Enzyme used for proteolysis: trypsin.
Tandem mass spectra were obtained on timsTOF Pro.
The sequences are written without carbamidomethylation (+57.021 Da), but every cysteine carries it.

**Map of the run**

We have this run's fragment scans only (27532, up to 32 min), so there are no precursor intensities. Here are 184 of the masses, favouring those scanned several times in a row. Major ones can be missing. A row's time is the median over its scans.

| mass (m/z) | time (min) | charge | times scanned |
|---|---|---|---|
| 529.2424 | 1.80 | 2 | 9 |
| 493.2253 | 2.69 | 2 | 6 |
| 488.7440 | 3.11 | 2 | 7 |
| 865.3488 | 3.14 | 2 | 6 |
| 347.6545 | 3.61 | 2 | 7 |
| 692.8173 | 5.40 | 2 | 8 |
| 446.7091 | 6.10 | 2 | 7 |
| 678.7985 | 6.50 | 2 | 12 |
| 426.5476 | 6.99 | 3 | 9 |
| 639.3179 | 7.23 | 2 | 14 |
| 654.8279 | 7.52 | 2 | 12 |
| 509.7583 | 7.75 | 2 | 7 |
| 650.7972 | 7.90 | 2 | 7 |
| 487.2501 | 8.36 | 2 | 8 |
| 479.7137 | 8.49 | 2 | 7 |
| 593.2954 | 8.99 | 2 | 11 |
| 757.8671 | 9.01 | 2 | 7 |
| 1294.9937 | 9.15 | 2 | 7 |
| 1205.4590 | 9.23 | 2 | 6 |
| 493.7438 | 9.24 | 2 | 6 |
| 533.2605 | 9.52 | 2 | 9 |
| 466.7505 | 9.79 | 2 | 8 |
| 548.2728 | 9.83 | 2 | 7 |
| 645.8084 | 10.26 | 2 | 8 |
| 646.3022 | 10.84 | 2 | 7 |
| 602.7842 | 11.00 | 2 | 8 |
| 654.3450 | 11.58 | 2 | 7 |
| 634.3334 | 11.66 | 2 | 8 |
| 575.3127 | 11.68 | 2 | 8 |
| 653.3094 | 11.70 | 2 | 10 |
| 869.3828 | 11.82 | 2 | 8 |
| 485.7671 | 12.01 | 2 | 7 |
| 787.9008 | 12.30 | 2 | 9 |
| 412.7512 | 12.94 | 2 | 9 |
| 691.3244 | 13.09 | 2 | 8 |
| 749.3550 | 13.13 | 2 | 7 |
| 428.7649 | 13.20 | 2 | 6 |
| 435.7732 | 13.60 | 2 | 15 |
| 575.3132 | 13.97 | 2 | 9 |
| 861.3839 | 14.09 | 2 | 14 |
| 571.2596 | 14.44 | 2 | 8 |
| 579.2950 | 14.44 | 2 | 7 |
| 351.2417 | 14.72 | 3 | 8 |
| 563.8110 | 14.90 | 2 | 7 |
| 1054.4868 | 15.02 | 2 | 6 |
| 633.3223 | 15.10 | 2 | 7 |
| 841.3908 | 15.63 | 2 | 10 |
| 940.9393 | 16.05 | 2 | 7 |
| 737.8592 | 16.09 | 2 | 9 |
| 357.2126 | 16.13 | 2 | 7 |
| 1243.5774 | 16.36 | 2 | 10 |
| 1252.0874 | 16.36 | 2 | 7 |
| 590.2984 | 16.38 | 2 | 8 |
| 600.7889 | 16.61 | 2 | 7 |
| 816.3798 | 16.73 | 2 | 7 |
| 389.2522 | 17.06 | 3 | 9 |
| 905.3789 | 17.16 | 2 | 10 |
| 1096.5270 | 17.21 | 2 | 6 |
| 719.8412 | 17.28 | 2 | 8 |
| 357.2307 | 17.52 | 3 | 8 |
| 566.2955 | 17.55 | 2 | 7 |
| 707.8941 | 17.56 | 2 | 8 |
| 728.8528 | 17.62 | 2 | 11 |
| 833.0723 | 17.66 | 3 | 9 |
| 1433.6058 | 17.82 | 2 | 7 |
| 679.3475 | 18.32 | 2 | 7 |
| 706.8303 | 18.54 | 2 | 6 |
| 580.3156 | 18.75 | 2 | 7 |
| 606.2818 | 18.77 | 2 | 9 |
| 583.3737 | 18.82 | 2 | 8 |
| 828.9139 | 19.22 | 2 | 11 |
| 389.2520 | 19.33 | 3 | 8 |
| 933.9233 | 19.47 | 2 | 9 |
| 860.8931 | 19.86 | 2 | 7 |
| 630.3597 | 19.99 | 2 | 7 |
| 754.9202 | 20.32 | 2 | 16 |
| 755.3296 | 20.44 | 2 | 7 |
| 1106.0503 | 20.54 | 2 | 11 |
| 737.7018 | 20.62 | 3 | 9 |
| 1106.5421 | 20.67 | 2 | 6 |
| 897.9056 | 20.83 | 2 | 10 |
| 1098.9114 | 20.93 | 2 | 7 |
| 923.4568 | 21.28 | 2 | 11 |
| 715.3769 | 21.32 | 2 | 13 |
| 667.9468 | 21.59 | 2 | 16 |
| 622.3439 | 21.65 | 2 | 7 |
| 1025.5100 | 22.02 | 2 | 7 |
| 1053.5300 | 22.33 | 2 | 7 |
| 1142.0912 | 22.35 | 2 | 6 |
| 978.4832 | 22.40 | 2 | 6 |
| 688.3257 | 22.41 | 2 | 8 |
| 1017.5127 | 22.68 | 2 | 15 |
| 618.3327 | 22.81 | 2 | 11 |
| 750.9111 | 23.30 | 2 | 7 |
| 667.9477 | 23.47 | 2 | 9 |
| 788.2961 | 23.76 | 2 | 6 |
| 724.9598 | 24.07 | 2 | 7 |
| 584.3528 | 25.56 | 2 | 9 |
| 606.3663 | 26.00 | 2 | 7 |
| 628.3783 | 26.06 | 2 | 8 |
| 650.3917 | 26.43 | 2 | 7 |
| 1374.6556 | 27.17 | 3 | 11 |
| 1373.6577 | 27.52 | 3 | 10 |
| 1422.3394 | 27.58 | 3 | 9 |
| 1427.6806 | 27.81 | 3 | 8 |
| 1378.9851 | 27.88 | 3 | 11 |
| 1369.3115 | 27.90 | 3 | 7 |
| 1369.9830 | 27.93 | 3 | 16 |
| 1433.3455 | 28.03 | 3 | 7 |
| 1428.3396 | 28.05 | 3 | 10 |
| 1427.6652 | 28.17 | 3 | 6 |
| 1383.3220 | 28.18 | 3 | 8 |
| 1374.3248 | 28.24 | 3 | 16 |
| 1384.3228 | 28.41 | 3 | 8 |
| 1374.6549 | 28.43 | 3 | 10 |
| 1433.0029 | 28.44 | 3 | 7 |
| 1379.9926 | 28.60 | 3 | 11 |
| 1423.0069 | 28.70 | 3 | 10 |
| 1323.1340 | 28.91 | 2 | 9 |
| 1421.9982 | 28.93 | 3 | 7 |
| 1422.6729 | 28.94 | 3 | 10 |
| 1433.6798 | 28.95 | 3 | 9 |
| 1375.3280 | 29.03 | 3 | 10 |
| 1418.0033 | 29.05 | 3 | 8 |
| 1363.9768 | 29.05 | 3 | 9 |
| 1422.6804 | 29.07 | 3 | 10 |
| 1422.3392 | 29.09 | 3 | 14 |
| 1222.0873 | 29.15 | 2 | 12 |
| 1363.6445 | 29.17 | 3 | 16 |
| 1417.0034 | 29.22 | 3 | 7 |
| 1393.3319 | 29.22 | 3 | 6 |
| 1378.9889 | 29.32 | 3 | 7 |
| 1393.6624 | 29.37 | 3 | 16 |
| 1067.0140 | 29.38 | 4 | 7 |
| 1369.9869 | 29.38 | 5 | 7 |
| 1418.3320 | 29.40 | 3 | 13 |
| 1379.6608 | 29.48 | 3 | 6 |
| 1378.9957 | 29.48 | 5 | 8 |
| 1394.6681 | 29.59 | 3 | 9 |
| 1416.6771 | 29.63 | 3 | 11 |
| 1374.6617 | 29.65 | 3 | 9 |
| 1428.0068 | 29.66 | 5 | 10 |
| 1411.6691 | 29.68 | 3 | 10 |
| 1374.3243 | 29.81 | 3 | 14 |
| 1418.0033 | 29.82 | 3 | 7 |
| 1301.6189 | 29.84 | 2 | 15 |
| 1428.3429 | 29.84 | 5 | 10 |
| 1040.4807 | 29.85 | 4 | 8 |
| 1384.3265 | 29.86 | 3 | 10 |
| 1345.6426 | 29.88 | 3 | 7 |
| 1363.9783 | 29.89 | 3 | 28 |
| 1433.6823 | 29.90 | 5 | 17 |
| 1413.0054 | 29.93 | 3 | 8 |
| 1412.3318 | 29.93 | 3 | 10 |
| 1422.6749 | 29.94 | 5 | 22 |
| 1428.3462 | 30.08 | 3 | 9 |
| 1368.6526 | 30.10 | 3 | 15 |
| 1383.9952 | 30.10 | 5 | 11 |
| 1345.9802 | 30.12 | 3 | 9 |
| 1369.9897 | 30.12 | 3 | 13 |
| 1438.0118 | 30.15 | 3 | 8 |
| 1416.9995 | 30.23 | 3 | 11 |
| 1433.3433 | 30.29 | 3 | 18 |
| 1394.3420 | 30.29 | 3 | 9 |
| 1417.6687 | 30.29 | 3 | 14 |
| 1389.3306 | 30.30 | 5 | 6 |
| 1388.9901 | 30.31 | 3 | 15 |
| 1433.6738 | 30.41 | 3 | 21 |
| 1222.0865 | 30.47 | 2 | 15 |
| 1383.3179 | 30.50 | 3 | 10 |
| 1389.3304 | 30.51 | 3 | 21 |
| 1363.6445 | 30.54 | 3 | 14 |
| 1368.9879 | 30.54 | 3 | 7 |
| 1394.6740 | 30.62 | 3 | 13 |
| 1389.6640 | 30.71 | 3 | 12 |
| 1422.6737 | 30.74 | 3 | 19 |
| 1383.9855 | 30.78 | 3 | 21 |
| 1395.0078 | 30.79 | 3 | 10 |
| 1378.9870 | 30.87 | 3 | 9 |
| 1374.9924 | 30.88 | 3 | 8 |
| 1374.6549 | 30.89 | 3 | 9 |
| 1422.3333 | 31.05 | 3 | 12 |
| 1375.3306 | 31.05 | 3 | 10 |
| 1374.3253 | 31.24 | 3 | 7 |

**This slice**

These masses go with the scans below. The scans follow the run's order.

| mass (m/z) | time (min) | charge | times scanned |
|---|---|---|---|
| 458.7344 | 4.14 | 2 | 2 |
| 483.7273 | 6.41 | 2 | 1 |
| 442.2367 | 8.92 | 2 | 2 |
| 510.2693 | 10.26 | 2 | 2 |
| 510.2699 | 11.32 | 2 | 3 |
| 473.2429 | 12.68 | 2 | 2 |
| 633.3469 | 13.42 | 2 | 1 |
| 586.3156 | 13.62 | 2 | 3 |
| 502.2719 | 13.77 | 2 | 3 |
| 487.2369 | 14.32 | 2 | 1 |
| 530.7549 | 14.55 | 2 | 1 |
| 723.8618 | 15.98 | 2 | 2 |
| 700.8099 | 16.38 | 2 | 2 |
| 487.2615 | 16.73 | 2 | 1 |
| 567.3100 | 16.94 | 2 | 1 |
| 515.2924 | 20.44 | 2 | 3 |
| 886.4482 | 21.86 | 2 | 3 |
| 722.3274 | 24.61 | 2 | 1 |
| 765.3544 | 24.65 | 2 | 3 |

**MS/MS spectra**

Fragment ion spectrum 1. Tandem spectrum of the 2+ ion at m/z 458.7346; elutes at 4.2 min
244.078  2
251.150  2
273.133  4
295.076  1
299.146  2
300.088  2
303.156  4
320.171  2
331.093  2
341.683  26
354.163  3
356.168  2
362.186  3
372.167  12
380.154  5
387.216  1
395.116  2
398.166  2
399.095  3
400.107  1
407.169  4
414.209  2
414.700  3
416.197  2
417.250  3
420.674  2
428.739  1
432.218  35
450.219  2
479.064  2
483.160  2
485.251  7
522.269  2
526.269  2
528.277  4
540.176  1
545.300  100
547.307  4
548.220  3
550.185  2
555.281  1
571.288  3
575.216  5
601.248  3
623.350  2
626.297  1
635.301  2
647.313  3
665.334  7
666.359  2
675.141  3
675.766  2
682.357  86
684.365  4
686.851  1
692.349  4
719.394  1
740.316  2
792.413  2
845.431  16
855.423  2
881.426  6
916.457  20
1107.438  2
Peptide candidates:
  AYHIEQR (confidence 0.95)
Assigned peaks: 432.218 [y(3) +EQR]; 545.300 [y(4) +I]; 682.357 [y(5) +H]; 341.683 [y(5)^2+]; 845.431 [y(6) +Y]; 372.167 [b(3) +AYH]; 485.251 [b(4) +I]; 414.209 [y(3)-H2O]; 528.277 [y(4)-NH3]; 665.334 [y(5)-NH3]; 414.700 [y(6)-NH3^2+]; 354.163 [b(3)-H2O]; 450.219 [precursor-NH3^2+]; 916.457 [precursor]; 251.150 [int HI]

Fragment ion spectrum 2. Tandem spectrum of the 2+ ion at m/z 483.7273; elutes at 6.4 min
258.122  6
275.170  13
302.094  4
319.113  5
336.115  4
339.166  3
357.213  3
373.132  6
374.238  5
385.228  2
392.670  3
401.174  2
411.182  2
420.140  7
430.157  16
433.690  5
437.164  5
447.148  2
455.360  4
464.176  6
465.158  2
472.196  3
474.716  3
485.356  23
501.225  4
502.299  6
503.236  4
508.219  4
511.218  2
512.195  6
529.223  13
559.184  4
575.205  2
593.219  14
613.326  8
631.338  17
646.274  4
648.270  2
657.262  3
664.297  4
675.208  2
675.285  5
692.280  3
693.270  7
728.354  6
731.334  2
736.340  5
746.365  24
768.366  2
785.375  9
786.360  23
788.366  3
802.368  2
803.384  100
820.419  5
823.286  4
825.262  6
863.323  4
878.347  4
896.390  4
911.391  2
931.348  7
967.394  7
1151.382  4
Peptide candidates:
  YGDEQVKQ (confidence 0.99)
Assigned peaks: 275.170 [y(2) +KQ]; 374.238 [y(3) +V]; 502.299 [y(4) +Q]; 631.338 [y(5) +E]; 746.365 [y(6) +D]; 803.384 [y(7) +G]; 336.115 [b(3) +YGD]; 465.158 [b(4) +E]; 593.219 [b(5) +Q]; 692.280 [b(6) +V]; 357.213 [y(3)-NH3]; 613.326 [y(5)-H2O]; 728.354 [y(6)-H2O]; 785.375 [y(7)-H2O]; 786.360 [y(7)-NH3]; 447.148 [b(4)-H2O]; 575.205 [b(5)-H2O]; 802.368 [b(7)-H2O]; 437.164 [a(4)]; 474.716 [precursor-H2O^2+]; 302.094 [int GDE]; 373.132 [int DEQ]; 430.157 [int GDEQ]

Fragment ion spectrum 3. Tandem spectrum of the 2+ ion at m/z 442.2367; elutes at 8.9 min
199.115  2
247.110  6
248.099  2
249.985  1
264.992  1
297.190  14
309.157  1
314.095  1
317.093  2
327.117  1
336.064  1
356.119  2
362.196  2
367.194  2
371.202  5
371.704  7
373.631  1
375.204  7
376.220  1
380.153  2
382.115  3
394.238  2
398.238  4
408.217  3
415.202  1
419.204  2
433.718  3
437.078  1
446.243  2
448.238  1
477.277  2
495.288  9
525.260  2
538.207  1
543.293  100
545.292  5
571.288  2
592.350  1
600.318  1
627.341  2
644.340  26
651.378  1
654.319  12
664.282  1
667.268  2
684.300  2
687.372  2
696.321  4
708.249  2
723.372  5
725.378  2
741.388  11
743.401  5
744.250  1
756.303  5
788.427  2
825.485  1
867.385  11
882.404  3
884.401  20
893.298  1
Peptide candidates:
  AAPTPAKPM (confidence 0.99)
Assigned peaks: 247.110 [y(2) +PM]; 375.204 [y(3) +K]; 446.243 [y(4) +A]; 543.293 [y(5) +P]; 644.340 [y(6) +T]; 741.388 [y(7) +P]; 371.202 [y(7)^2+]; 362.196 [y(7)-H2O^2+]; 297.190 [int PAK]; 367.194 [int APTP]; 398.238 [int TPAK]; 495.288 [int PTPAK]

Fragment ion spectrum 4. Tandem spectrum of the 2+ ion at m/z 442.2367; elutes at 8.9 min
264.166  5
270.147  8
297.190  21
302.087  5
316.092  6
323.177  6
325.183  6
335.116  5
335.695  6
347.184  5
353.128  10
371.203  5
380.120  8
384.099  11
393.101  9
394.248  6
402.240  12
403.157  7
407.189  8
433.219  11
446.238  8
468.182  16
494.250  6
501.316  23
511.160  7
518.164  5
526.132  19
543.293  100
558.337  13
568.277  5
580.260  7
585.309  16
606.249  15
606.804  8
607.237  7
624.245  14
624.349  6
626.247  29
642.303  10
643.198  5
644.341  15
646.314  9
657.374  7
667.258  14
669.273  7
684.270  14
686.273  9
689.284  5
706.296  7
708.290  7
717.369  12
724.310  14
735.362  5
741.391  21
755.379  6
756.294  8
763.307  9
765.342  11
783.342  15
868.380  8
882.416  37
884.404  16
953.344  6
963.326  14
Same precursor as scan 3 and at about the same time. Shared peaks include that scan's y(4), y(5), y(6), y(7) and y(7)^2+.
Peptide candidates:
  AAPTPAKPM (confidence 0.98)
Assigned peaks: 446.238 [y(4)]; 543.293 [y(5) +P]; 644.341 [y(6) +T]; 741.391 [y(7) +P]; 371.203 [y(7)^2+]; 297.190 [int PAK]

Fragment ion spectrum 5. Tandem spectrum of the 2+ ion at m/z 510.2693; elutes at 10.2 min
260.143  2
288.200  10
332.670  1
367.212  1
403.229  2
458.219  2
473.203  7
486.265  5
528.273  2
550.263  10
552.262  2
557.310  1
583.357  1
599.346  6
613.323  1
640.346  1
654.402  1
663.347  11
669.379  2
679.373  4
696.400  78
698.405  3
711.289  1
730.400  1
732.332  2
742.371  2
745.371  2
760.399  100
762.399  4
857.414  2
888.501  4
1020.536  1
Peptide candidates:
  MKPIM[Oxidation]DLR (confidence 0.99)
Assigned peaks: 288.200 [y(2) +LR]; 403.229 [y(3) +D]; 550.263 [y(4) +M[Oxidation]]; 663.347 [y(5) +I]; 760.399 [y(6) +P]; 888.501 [y(7) +K]; 260.143 [b(2) +MK]; 732.332 [b(6)]; 486.265 [y(4)-CH4SO]; 599.346 [y(5)-CH4SO]; 696.400 [y(6)-CH4SO]; 473.203 [int PIM[Oxidation]D]

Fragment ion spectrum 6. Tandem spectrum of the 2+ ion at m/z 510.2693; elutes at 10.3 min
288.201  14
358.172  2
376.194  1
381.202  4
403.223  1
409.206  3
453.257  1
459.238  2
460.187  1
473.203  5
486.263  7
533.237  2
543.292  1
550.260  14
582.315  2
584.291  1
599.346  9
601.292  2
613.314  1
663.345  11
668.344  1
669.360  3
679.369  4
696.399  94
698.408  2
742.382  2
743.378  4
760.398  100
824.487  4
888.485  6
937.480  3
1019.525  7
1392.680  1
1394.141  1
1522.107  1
The same precursor as scan 5 and at about the same time. Shared peaks include scan 5's y(2), y(3), y(4), y(5), y(6) and y(7).
Peptide candidates:
  MKPIM[Oxidation]DLR (confidence 0.99)
Assigned peaks: 288.201 [y(2) +LR]; 403.223 [y(3) +D]; 550.260 [y(4) +M[Oxidation]]; 663.345 [y(5) +I]; 760.398 [y(6) +P]; 888.485 [y(7) +K]; 486.263 [y(4)-CH4SO]; 533.237 [y(4)-NH3]; 599.346 [y(5)-CH4SO]; 696.399 [y(6)-CH4SO]; 742.382 [y(6)-H2O]; 743.378 [y(6)-NH3]; 824.487 [y(7)-CH4SO]; 1019.525 [precursor]; 473.203 [int PIM[Oxidation]D]

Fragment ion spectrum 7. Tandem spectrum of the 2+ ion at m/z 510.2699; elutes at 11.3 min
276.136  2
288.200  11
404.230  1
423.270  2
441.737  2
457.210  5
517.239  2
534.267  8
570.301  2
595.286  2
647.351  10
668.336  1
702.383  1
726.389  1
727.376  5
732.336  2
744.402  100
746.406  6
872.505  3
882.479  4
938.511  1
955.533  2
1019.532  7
Peptide candidates:
  M[Oxidation]KPIMDLR (confidence 0.99)
Assigned peaks: 288.200 [y(2) +LR]; 534.267 [y(4) +MD]; 647.351 [y(5) +I]; 744.402 [y(6) +P]; 872.505 [y(7) +K]; 276.136 [b(2) +M[Oxidation]K]; 732.336 [b(6)]; 517.239 [y(4)-NH3]; 726.389 [y(6)-H2O]; 727.376 [y(6)-NH3]; 668.336 [b(6)-CH4SO]; 1019.532 [precursor]; 457.210 [int PIMD]

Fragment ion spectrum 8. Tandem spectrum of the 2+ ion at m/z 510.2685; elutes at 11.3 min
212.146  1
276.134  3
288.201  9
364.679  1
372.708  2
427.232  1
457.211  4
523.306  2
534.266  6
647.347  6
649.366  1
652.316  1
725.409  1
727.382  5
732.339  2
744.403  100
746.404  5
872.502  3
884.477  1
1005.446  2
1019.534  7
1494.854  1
Same precursor as scan 7 and at about the same time. The peaks in common include scan 7's b(2), b(6), y(2), y(4), y(5), y(6) and y(7).
Peptide candidates:
  M[Oxidation]KPIMDLR (confidence 0.99)
Assigned peaks: 288.201 [y(2) +LR]; 534.266 [y(4) +MD]; 647.347 [y(5) +I]; 744.403 [y(6) +P]; 372.708 [y(6)^2+]; 872.502 [y(7) +K]; 276.134 [b(2) +M[Oxidation]K]; 732.339 [b(6)]; 727.382 [y(6)-NH3]; 1019.534 [precursor]; 457.211 [int PIMD]

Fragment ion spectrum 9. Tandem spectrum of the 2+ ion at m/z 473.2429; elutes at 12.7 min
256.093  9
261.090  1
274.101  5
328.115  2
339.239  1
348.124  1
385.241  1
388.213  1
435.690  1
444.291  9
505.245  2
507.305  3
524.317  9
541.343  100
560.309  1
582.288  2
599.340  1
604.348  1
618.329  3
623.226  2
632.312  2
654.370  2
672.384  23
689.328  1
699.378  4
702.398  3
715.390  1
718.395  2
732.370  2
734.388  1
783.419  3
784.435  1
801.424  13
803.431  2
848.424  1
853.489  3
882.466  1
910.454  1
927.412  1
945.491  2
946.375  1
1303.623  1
Peptide candidates:
  GSEMPGVIR (confidence 0.99)
Assigned peaks: 444.291 [y(4)]; 541.343 [y(5) +P]; 672.384 [y(6) +M]; 801.424 [y(7) +E]; 274.101 [b(3) +GSE]; 524.317 [y(5)-NH3]; 783.419 [y(7)-H2O]; 256.093 [b(3)-H2O]; 261.090 [int EM]

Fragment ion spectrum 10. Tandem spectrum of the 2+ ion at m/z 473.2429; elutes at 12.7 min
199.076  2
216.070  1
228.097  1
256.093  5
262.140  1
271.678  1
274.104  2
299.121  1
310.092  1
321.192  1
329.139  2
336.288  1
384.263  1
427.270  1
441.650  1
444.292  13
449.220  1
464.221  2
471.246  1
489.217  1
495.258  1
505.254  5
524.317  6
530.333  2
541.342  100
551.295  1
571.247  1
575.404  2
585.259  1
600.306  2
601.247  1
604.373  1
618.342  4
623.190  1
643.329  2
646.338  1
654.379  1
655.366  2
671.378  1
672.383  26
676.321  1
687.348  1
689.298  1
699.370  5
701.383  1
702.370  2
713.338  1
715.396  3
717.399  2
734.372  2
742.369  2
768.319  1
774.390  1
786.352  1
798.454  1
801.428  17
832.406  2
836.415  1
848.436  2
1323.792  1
Same precursor as scan 9 and at about the same time. The peaks in common include that scan's b(3), y(4), y(5), y(6) and y(7).
Peptide candidates:
  GSEMPGVIR (confidence 0.99)
Assigned peaks: 444.292 [y(4)]; 541.342 [y(5) +P]; 672.383 [y(6) +M]; 801.428 [y(7) +E]; 274.104 [b(3) +GSE]; 427.270 [y(4)-NH3]; 524.317 [y(5)-NH3]; 655.366 [y(6)-NH3]; 256.093 [b(3)-H2O]

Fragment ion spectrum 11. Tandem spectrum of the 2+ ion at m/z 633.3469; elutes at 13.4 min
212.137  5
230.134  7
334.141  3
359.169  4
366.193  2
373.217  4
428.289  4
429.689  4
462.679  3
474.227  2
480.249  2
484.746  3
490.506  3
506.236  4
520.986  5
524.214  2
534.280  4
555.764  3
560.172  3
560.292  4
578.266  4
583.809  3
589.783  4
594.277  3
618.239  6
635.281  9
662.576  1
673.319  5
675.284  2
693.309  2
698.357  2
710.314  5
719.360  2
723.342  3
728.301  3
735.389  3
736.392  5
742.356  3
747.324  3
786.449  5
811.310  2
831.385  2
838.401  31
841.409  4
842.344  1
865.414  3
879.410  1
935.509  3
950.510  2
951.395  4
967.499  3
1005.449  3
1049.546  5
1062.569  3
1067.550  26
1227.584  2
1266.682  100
Peptide candidates:
  VVTKPFNFEGK (confidence 0.99)
Assigned peaks: 480.249 [y(4)]; 594.277 [y(5) +N]; 838.401 [y(7) +PF]; 1067.550 [y(9) +TK]; 534.280 [y(9)^2+]; 583.809 [y(10)^2+ +V]; 428.289 [b(4)]; 786.449 [b(7) +PFN]; 1062.569 [b(9) +FE]; 560.292 [b(10)^2+ +G]; 723.342 [y(6)-H2O]; 1049.546 [y(9)-H2O]; 334.141 [int FEG]; 359.169 [int PFN]; 506.236 [int PFNF]; 635.281 [int PFNFE]

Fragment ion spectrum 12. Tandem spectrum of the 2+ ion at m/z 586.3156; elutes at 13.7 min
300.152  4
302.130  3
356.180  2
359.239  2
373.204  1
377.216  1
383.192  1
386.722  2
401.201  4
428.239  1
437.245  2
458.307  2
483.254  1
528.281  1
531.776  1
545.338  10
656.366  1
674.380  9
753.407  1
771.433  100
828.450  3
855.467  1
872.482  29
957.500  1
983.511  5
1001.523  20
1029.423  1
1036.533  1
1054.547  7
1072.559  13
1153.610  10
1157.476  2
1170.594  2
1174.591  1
Peptide candidates:
  VAETPESVIAR (confidence 0.99)
Assigned peaks: 359.239 [y(3) +IAR]; 458.307 [y(4) +V]; 545.338 [y(5) +S]; 674.380 [y(6) +E]; 771.433 [y(7) +P]; 872.482 [y(8) +T]; 1001.523 [y(9) +E]; 1072.559 [y(10) +A]; 300.152 [b(3) +VAE]; 401.201 [b(4) +T]; 656.366 [y(6)-H2O]; 377.216 [y(7)-H2O^2+]; 983.511 [y(9)-H2O]; 1054.547 [y(10)-H2O]; 383.192 [b(4)-H2O]; 373.204 [a(4)]

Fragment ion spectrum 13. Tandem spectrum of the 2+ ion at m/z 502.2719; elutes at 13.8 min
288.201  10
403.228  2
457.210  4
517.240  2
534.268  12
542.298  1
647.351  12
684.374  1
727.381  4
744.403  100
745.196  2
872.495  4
Compared with scan 8, this peptide measures about 15.99 Da lighter. Recurring here: that scan's y(2), y(4), y(5), y(6) and y(7).
Peptide candidates:
  MKPIMDLR (confidence 0.99)
Assigned peaks: 288.201 [y(2) +LR]; 403.228 [y(3) +D]; 534.268 [y(4) +M]; 647.351 [y(5) +I]; 744.403 [y(6) +P]; 872.495 [y(7) +K]; 517.240 [y(4)-NH3]; 727.381 [y(6)-NH3]; 457.210 [int PIMD]

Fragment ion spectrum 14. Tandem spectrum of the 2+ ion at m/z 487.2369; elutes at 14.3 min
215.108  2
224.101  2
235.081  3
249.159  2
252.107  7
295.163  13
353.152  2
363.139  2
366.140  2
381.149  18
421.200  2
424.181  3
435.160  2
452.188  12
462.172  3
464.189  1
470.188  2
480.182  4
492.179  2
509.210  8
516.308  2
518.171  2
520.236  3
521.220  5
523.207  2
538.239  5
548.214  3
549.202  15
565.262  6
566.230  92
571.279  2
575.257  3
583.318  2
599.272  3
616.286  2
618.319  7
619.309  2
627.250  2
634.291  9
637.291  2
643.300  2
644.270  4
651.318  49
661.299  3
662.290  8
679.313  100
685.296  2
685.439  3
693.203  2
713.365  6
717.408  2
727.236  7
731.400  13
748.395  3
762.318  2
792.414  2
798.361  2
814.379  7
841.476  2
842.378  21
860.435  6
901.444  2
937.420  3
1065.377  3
Peptide candidates:
  NHEAGGIYL (confidence 0.99)
Assigned peaks: 295.163 [y(2) +YL]; 252.107 [b(2) +NH]; 381.149 [b(3) +E]; 452.188 [b(4) +A]; 509.210 [b(5) +G]; 566.230 [b(6) +G]; 679.313 [b(7) +I]; 842.378 [b(8) +Y]; 235.081 [b(2)-NH3]; 363.139 [b(3)-H2O]; 435.160 [b(4)-NH3]; 492.179 [b(5)-NH3]; 548.214 [b(6)-H2O]; 549.202 [b(6)-NH3]; 661.299 [b(7)-H2O]; 662.290 [b(7)-NH3]; 353.152 [a(3)]; 538.239 [a(6)]; 651.318 [a(7)]; 814.379 [a(8)]

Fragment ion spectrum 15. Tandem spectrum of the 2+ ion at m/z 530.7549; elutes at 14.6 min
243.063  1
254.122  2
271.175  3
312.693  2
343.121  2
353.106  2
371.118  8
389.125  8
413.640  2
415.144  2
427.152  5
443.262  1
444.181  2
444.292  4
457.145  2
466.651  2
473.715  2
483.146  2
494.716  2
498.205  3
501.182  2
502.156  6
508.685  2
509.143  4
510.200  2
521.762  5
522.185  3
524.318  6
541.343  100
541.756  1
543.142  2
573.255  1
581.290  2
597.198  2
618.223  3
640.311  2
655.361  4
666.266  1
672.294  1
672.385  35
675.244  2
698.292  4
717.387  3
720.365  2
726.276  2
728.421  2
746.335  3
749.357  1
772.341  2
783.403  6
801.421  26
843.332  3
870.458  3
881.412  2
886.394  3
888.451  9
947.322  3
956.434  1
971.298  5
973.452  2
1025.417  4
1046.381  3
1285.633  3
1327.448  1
Compared with scan 9, the neutral mass is about 115.02 Da heavier. Recurring here: that scan's y(4), y(5), y(6) and y(7). Shifted by that mass: that scan's b(3) to 389.125 (b(4) here).
Peptide candidates:
  DGSEMPGVIR (confidence 0.99)
Assigned peaks: 444.292 [y(4)]; 541.343 [y(5) +P]; 271.175 [y(5)^2+]; 672.385 [y(6) +M]; 801.421 [y(7) +E]; 888.451 [y(8) +S]; 389.125 [b(4)]; 886.394 [b(9)]; 524.318 [y(5)-NH3]; 655.361 [y(6)-NH3]; 783.403 [y(7)-H2O]; 870.458 [y(8)-H2O]; 371.118 [b(4)-H2O]; 502.156 [b(5)-H2O]; 521.762 [precursor-H2O^2+]

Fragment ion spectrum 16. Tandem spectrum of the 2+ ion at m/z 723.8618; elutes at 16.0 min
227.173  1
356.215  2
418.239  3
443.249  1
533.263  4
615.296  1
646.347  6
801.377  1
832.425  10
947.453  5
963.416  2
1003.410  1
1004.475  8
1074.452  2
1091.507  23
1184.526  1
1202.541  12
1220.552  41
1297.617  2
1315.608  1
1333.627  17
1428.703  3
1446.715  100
Peptide candidates:
  LIESGDWLDRDK (confidence 0.99)
Assigned peaks: 418.239 [y(3) +RDK]; 533.263 [y(4) +D]; 646.347 [y(5) +L]; 832.425 [y(6) +W]; 947.453 [y(7) +D]; 1004.475 [y(8) +G]; 1091.507 [y(9) +S]; 1220.552 [y(10) +E]; 1333.627 [y(11) +I]; 227.173 [b(2) +LI]; 356.215 [b(3) +E]; 443.249 [b(4) +S]; 615.296 [b(6) +GD]; 801.377 [b(7) +W]; 1202.541 [y(10)-H2O]; 1315.608 [y(11)-H2O]; 1446.715 [precursor]

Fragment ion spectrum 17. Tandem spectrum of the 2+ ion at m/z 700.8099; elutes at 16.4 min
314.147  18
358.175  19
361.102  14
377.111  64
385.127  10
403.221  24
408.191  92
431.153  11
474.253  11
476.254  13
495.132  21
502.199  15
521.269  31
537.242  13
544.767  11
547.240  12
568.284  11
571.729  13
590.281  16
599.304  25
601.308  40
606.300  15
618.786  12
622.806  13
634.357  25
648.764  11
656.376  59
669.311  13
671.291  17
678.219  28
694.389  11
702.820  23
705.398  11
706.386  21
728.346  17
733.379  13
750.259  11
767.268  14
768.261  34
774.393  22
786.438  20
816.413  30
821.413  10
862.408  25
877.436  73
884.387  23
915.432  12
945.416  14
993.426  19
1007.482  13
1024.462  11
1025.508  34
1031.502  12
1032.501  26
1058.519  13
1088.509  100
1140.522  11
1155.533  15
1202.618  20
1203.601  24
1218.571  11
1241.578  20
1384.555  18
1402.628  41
Peptide candidates:
  CSEFGDAIIKNM[Oxidation] (confidence 0.99)
Assigned peaks: 408.191 [y(3) +KNM[Oxidation]]; 521.269 [y(4) +I]; 634.357 [y(5) +I]; 705.398 [y(6) +A]; 877.436 [y(8) +GD]; 377.111 [b(3) +CSE]; 767.268 [b(7)]; 993.426 [b(9) +II]; 1007.482 [y(9)-NH3]; 568.284 [y(10)-H2O^2+]; 678.219 [b(6)-H2O]

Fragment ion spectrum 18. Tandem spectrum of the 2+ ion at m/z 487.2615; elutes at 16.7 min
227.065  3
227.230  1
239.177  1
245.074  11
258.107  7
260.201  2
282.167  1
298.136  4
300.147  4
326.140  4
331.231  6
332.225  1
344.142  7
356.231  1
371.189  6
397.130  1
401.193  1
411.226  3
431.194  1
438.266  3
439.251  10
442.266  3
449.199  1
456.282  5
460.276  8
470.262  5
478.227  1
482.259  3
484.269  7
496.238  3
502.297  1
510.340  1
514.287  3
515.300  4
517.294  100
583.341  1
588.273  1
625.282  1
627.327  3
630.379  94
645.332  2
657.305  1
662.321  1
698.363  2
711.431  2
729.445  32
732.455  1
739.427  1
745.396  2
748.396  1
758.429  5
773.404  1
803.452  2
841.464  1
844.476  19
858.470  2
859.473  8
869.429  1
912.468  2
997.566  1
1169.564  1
Peptide candidates:
  EDVLGEALK (confidence 0.99)
Assigned peaks: 331.231 [y(3) +ALK]; 460.276 [y(4) +E]; 517.294 [y(5) +G]; 630.379 [y(6) +L]; 729.445 [y(7) +V]; 844.476 [y(8) +D]; 245.074 [b(2) +ED]; 344.142 [b(3) +V]; 442.266 [y(4)-H2O]; 711.431 [y(7)-H2O]; 227.065 [b(2)-H2O]; 496.238 [b(5)-H2O]; 625.282 [b(6)-H2O]; 258.107 [int GEA]; 371.189 [int LGEA]

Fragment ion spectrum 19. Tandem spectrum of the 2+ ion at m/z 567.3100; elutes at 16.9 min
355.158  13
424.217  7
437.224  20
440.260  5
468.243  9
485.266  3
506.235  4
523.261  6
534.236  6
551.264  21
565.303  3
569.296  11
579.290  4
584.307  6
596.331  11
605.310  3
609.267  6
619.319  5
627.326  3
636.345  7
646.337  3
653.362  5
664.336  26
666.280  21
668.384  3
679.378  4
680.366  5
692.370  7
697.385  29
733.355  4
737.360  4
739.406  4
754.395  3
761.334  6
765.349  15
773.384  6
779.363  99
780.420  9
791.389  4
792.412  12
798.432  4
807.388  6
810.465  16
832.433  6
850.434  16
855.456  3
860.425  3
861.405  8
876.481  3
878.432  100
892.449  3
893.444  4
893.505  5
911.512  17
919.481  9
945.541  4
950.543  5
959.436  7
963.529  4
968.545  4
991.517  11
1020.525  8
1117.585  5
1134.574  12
Peptide candidates:
  LTKPEQLTGF (confidence 0.99)
Assigned peaks: 565.303 [y(5)]; 791.389 [y(7) +PE]; 919.481 [y(8) +K]; 1020.525 [y(9) +T]; 697.385 [b(6)]; 810.465 [b(7) +L]; 911.512 [b(8) +T]; 968.545 [b(9) +G]; 773.384 [y(7)-H2O]; 679.378 [b(6)-H2O]; 680.366 [b(6)-NH3]; 893.505 [b(8)-H2O]

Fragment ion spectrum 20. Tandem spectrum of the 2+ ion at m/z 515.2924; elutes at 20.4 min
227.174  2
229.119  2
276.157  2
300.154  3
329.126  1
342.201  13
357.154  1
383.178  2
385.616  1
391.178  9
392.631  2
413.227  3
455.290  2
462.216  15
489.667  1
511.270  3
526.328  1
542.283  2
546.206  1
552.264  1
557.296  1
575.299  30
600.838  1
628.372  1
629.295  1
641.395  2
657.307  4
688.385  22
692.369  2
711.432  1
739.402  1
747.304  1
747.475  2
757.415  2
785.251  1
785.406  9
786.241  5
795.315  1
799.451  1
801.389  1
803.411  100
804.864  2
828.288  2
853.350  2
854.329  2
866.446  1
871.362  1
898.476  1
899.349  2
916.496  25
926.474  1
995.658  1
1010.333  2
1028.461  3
Peptide candidates:
  LIDLIDAEK (confidence 0.99)
Assigned peaks: 276.157 [y(2) +EK]; 462.216 [y(4) +DA]; 575.299 [y(5) +I]; 688.385 [y(6) +L]; 803.411 [y(7) +D]; 916.496 [y(8) +I]; 227.174 [b(2) +LI]; 342.201 [b(3) +D]; 455.290 [b(4) +L]; 557.296 [y(5)-H2O]; 785.406 [y(7)-H2O]; 898.476 [y(8)-H2O]; 229.119 [int ID]; 300.154 [int IDA]

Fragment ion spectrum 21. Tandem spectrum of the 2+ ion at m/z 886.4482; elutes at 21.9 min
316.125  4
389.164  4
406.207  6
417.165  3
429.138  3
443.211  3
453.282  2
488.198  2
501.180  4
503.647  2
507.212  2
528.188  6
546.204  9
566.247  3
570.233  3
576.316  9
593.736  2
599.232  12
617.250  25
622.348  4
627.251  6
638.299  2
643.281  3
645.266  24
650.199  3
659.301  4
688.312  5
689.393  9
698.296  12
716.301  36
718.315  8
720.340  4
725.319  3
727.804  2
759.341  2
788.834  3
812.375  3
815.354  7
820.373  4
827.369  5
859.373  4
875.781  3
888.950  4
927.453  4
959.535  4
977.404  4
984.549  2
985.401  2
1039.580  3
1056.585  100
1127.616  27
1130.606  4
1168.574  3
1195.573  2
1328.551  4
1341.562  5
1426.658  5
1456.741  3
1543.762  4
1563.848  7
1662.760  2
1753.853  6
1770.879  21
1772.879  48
Peptide candidates:
  VESDDVAPGNVLGIMQK (confidence 0.99)
Assigned peaks: 406.207 [y(3) +MQK]; 576.316 [y(5) +GI]; 689.393 [y(6) +L]; 959.535 [y(9) +GNV]; 1056.585 [y(10) +P]; 1127.616 [y(11) +A]; 1456.741 [y(14) +DDV]; 1543.762 [y(15) +S]; 546.204 [b(5)]; 645.266 [b(6) +V]; 716.301 [b(7) +A]; 1039.580 [y(10)-NH3]; 528.188 [b(5)-H2O]; 627.251 [b(6)-H2O]; 698.296 [b(7)-H2O]; 688.312 [a(7)]

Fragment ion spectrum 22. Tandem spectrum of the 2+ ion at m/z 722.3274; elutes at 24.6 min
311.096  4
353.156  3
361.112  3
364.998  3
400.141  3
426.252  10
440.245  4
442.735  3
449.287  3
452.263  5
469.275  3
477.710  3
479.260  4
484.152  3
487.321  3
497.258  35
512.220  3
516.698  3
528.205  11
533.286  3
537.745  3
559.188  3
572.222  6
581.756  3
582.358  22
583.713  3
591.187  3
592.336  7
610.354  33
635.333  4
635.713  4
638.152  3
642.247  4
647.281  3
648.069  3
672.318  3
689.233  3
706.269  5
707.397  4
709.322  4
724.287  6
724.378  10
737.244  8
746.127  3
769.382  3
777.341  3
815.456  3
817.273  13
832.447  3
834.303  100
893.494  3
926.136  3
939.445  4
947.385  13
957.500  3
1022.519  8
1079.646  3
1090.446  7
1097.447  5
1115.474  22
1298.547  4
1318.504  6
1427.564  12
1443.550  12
Peptide candidates:
  ASGIPALPWEDCQ (confidence 0.99)
Assigned peaks: 737.244 [y(5)]; 834.303 [y(6) +P]; 947.385 [y(7) +L]; 1115.474 [y(9) +PA]; 497.258 [b(6)]; 610.354 [b(7) +L]; 707.397 [b(8) +P]; 893.494 [b(9) +W]; 1022.519 [b(10) +E]; 817.273 [y(6)-NH3]; 1097.447 [y(9)-H2O]; 479.260 [b(6)-H2O]; 592.336 [b(7)-H2O]; 469.275 [a(6)]; 582.358 [a(7)]; 528.205 [int PWED]

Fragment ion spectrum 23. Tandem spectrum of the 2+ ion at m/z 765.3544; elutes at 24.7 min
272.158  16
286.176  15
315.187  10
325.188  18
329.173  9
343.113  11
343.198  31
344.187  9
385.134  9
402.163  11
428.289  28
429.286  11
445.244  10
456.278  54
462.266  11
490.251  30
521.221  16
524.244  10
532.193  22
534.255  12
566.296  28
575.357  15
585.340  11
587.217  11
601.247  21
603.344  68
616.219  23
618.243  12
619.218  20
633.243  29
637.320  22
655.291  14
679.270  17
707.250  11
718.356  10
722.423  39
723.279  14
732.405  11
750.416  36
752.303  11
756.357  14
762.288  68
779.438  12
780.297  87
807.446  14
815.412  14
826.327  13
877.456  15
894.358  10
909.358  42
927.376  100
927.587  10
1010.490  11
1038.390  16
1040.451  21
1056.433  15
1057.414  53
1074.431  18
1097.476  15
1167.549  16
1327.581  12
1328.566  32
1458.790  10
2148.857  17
Peptide candidates:
  AITGIFFGSDTGNTE (confidence 0.99)
Assigned peaks: 521.221 [y(5)]; 723.279 [y(7) +SD]; 780.297 [y(8) +G]; 927.376 [y(9) +F]; 1074.431 [y(10) +F]; 286.176 [b(3) +AIT]; 343.198 [b(4) +G]; 456.278 [b(5) +I]; 603.344 [b(6) +F]; 750.416 [b(7) +F]; 807.446 [b(8) +G]; 1167.549 [b(12)]; 402.163 [y(4)-H2O]; 618.243 [y(6)-H2O]; 619.218 [y(6)-NH3]; 762.288 [y(8)-H2O]; 909.358 [y(9)-H2O]; 1056.433 [y(10)-H2O]; 1057.414 [y(10)-NH3]; 1327.581 [y(13)-H2O]; 1328.566 [y(13)-NH3]; 325.188 [b(4)-H2O]; 585.340 [b(6)-H2O]; 732.405 [b(7)-H2O]; 428.289 [a(5)]; 575.357 [a(6)]; 722.423 [a(7)]; 779.438 [a(8)]; 756.357 [precursor-H2O^2+]; 272.158 [int ITG]

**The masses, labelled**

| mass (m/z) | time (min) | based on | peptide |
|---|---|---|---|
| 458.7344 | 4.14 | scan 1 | AYHIEQR |
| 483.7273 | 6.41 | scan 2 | YGDEQVKQ |
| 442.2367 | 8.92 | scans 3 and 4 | AAPTPAKPM |
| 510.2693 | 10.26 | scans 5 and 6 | MKPIM[Oxidation]DLR |
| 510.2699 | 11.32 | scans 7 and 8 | M[Oxidation]KPIMDLR |
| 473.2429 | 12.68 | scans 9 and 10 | GSEMPGVIR |
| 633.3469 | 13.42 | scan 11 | VVTKPFNFEGK |
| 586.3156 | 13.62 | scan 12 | VAETPESVIAR |
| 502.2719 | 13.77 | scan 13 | MKPIMDLR |
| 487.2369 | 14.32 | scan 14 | NHEAGGIYL |
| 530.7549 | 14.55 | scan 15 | DGSEMPGVIR |
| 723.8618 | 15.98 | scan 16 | LIESGDWLDRDK |
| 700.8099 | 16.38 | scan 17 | CSEFGDAIIKNM[Oxidation] |
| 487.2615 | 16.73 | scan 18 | EDVLGEALK |
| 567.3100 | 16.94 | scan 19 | LTKPEQLTGF |
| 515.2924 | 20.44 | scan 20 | LIDLIDAEK |
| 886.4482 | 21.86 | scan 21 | VESDDVAPGNVLGIMQK |
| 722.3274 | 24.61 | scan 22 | ASGIPALPWEDCQ |
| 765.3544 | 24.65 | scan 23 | AITGIFFGSDTGNTE |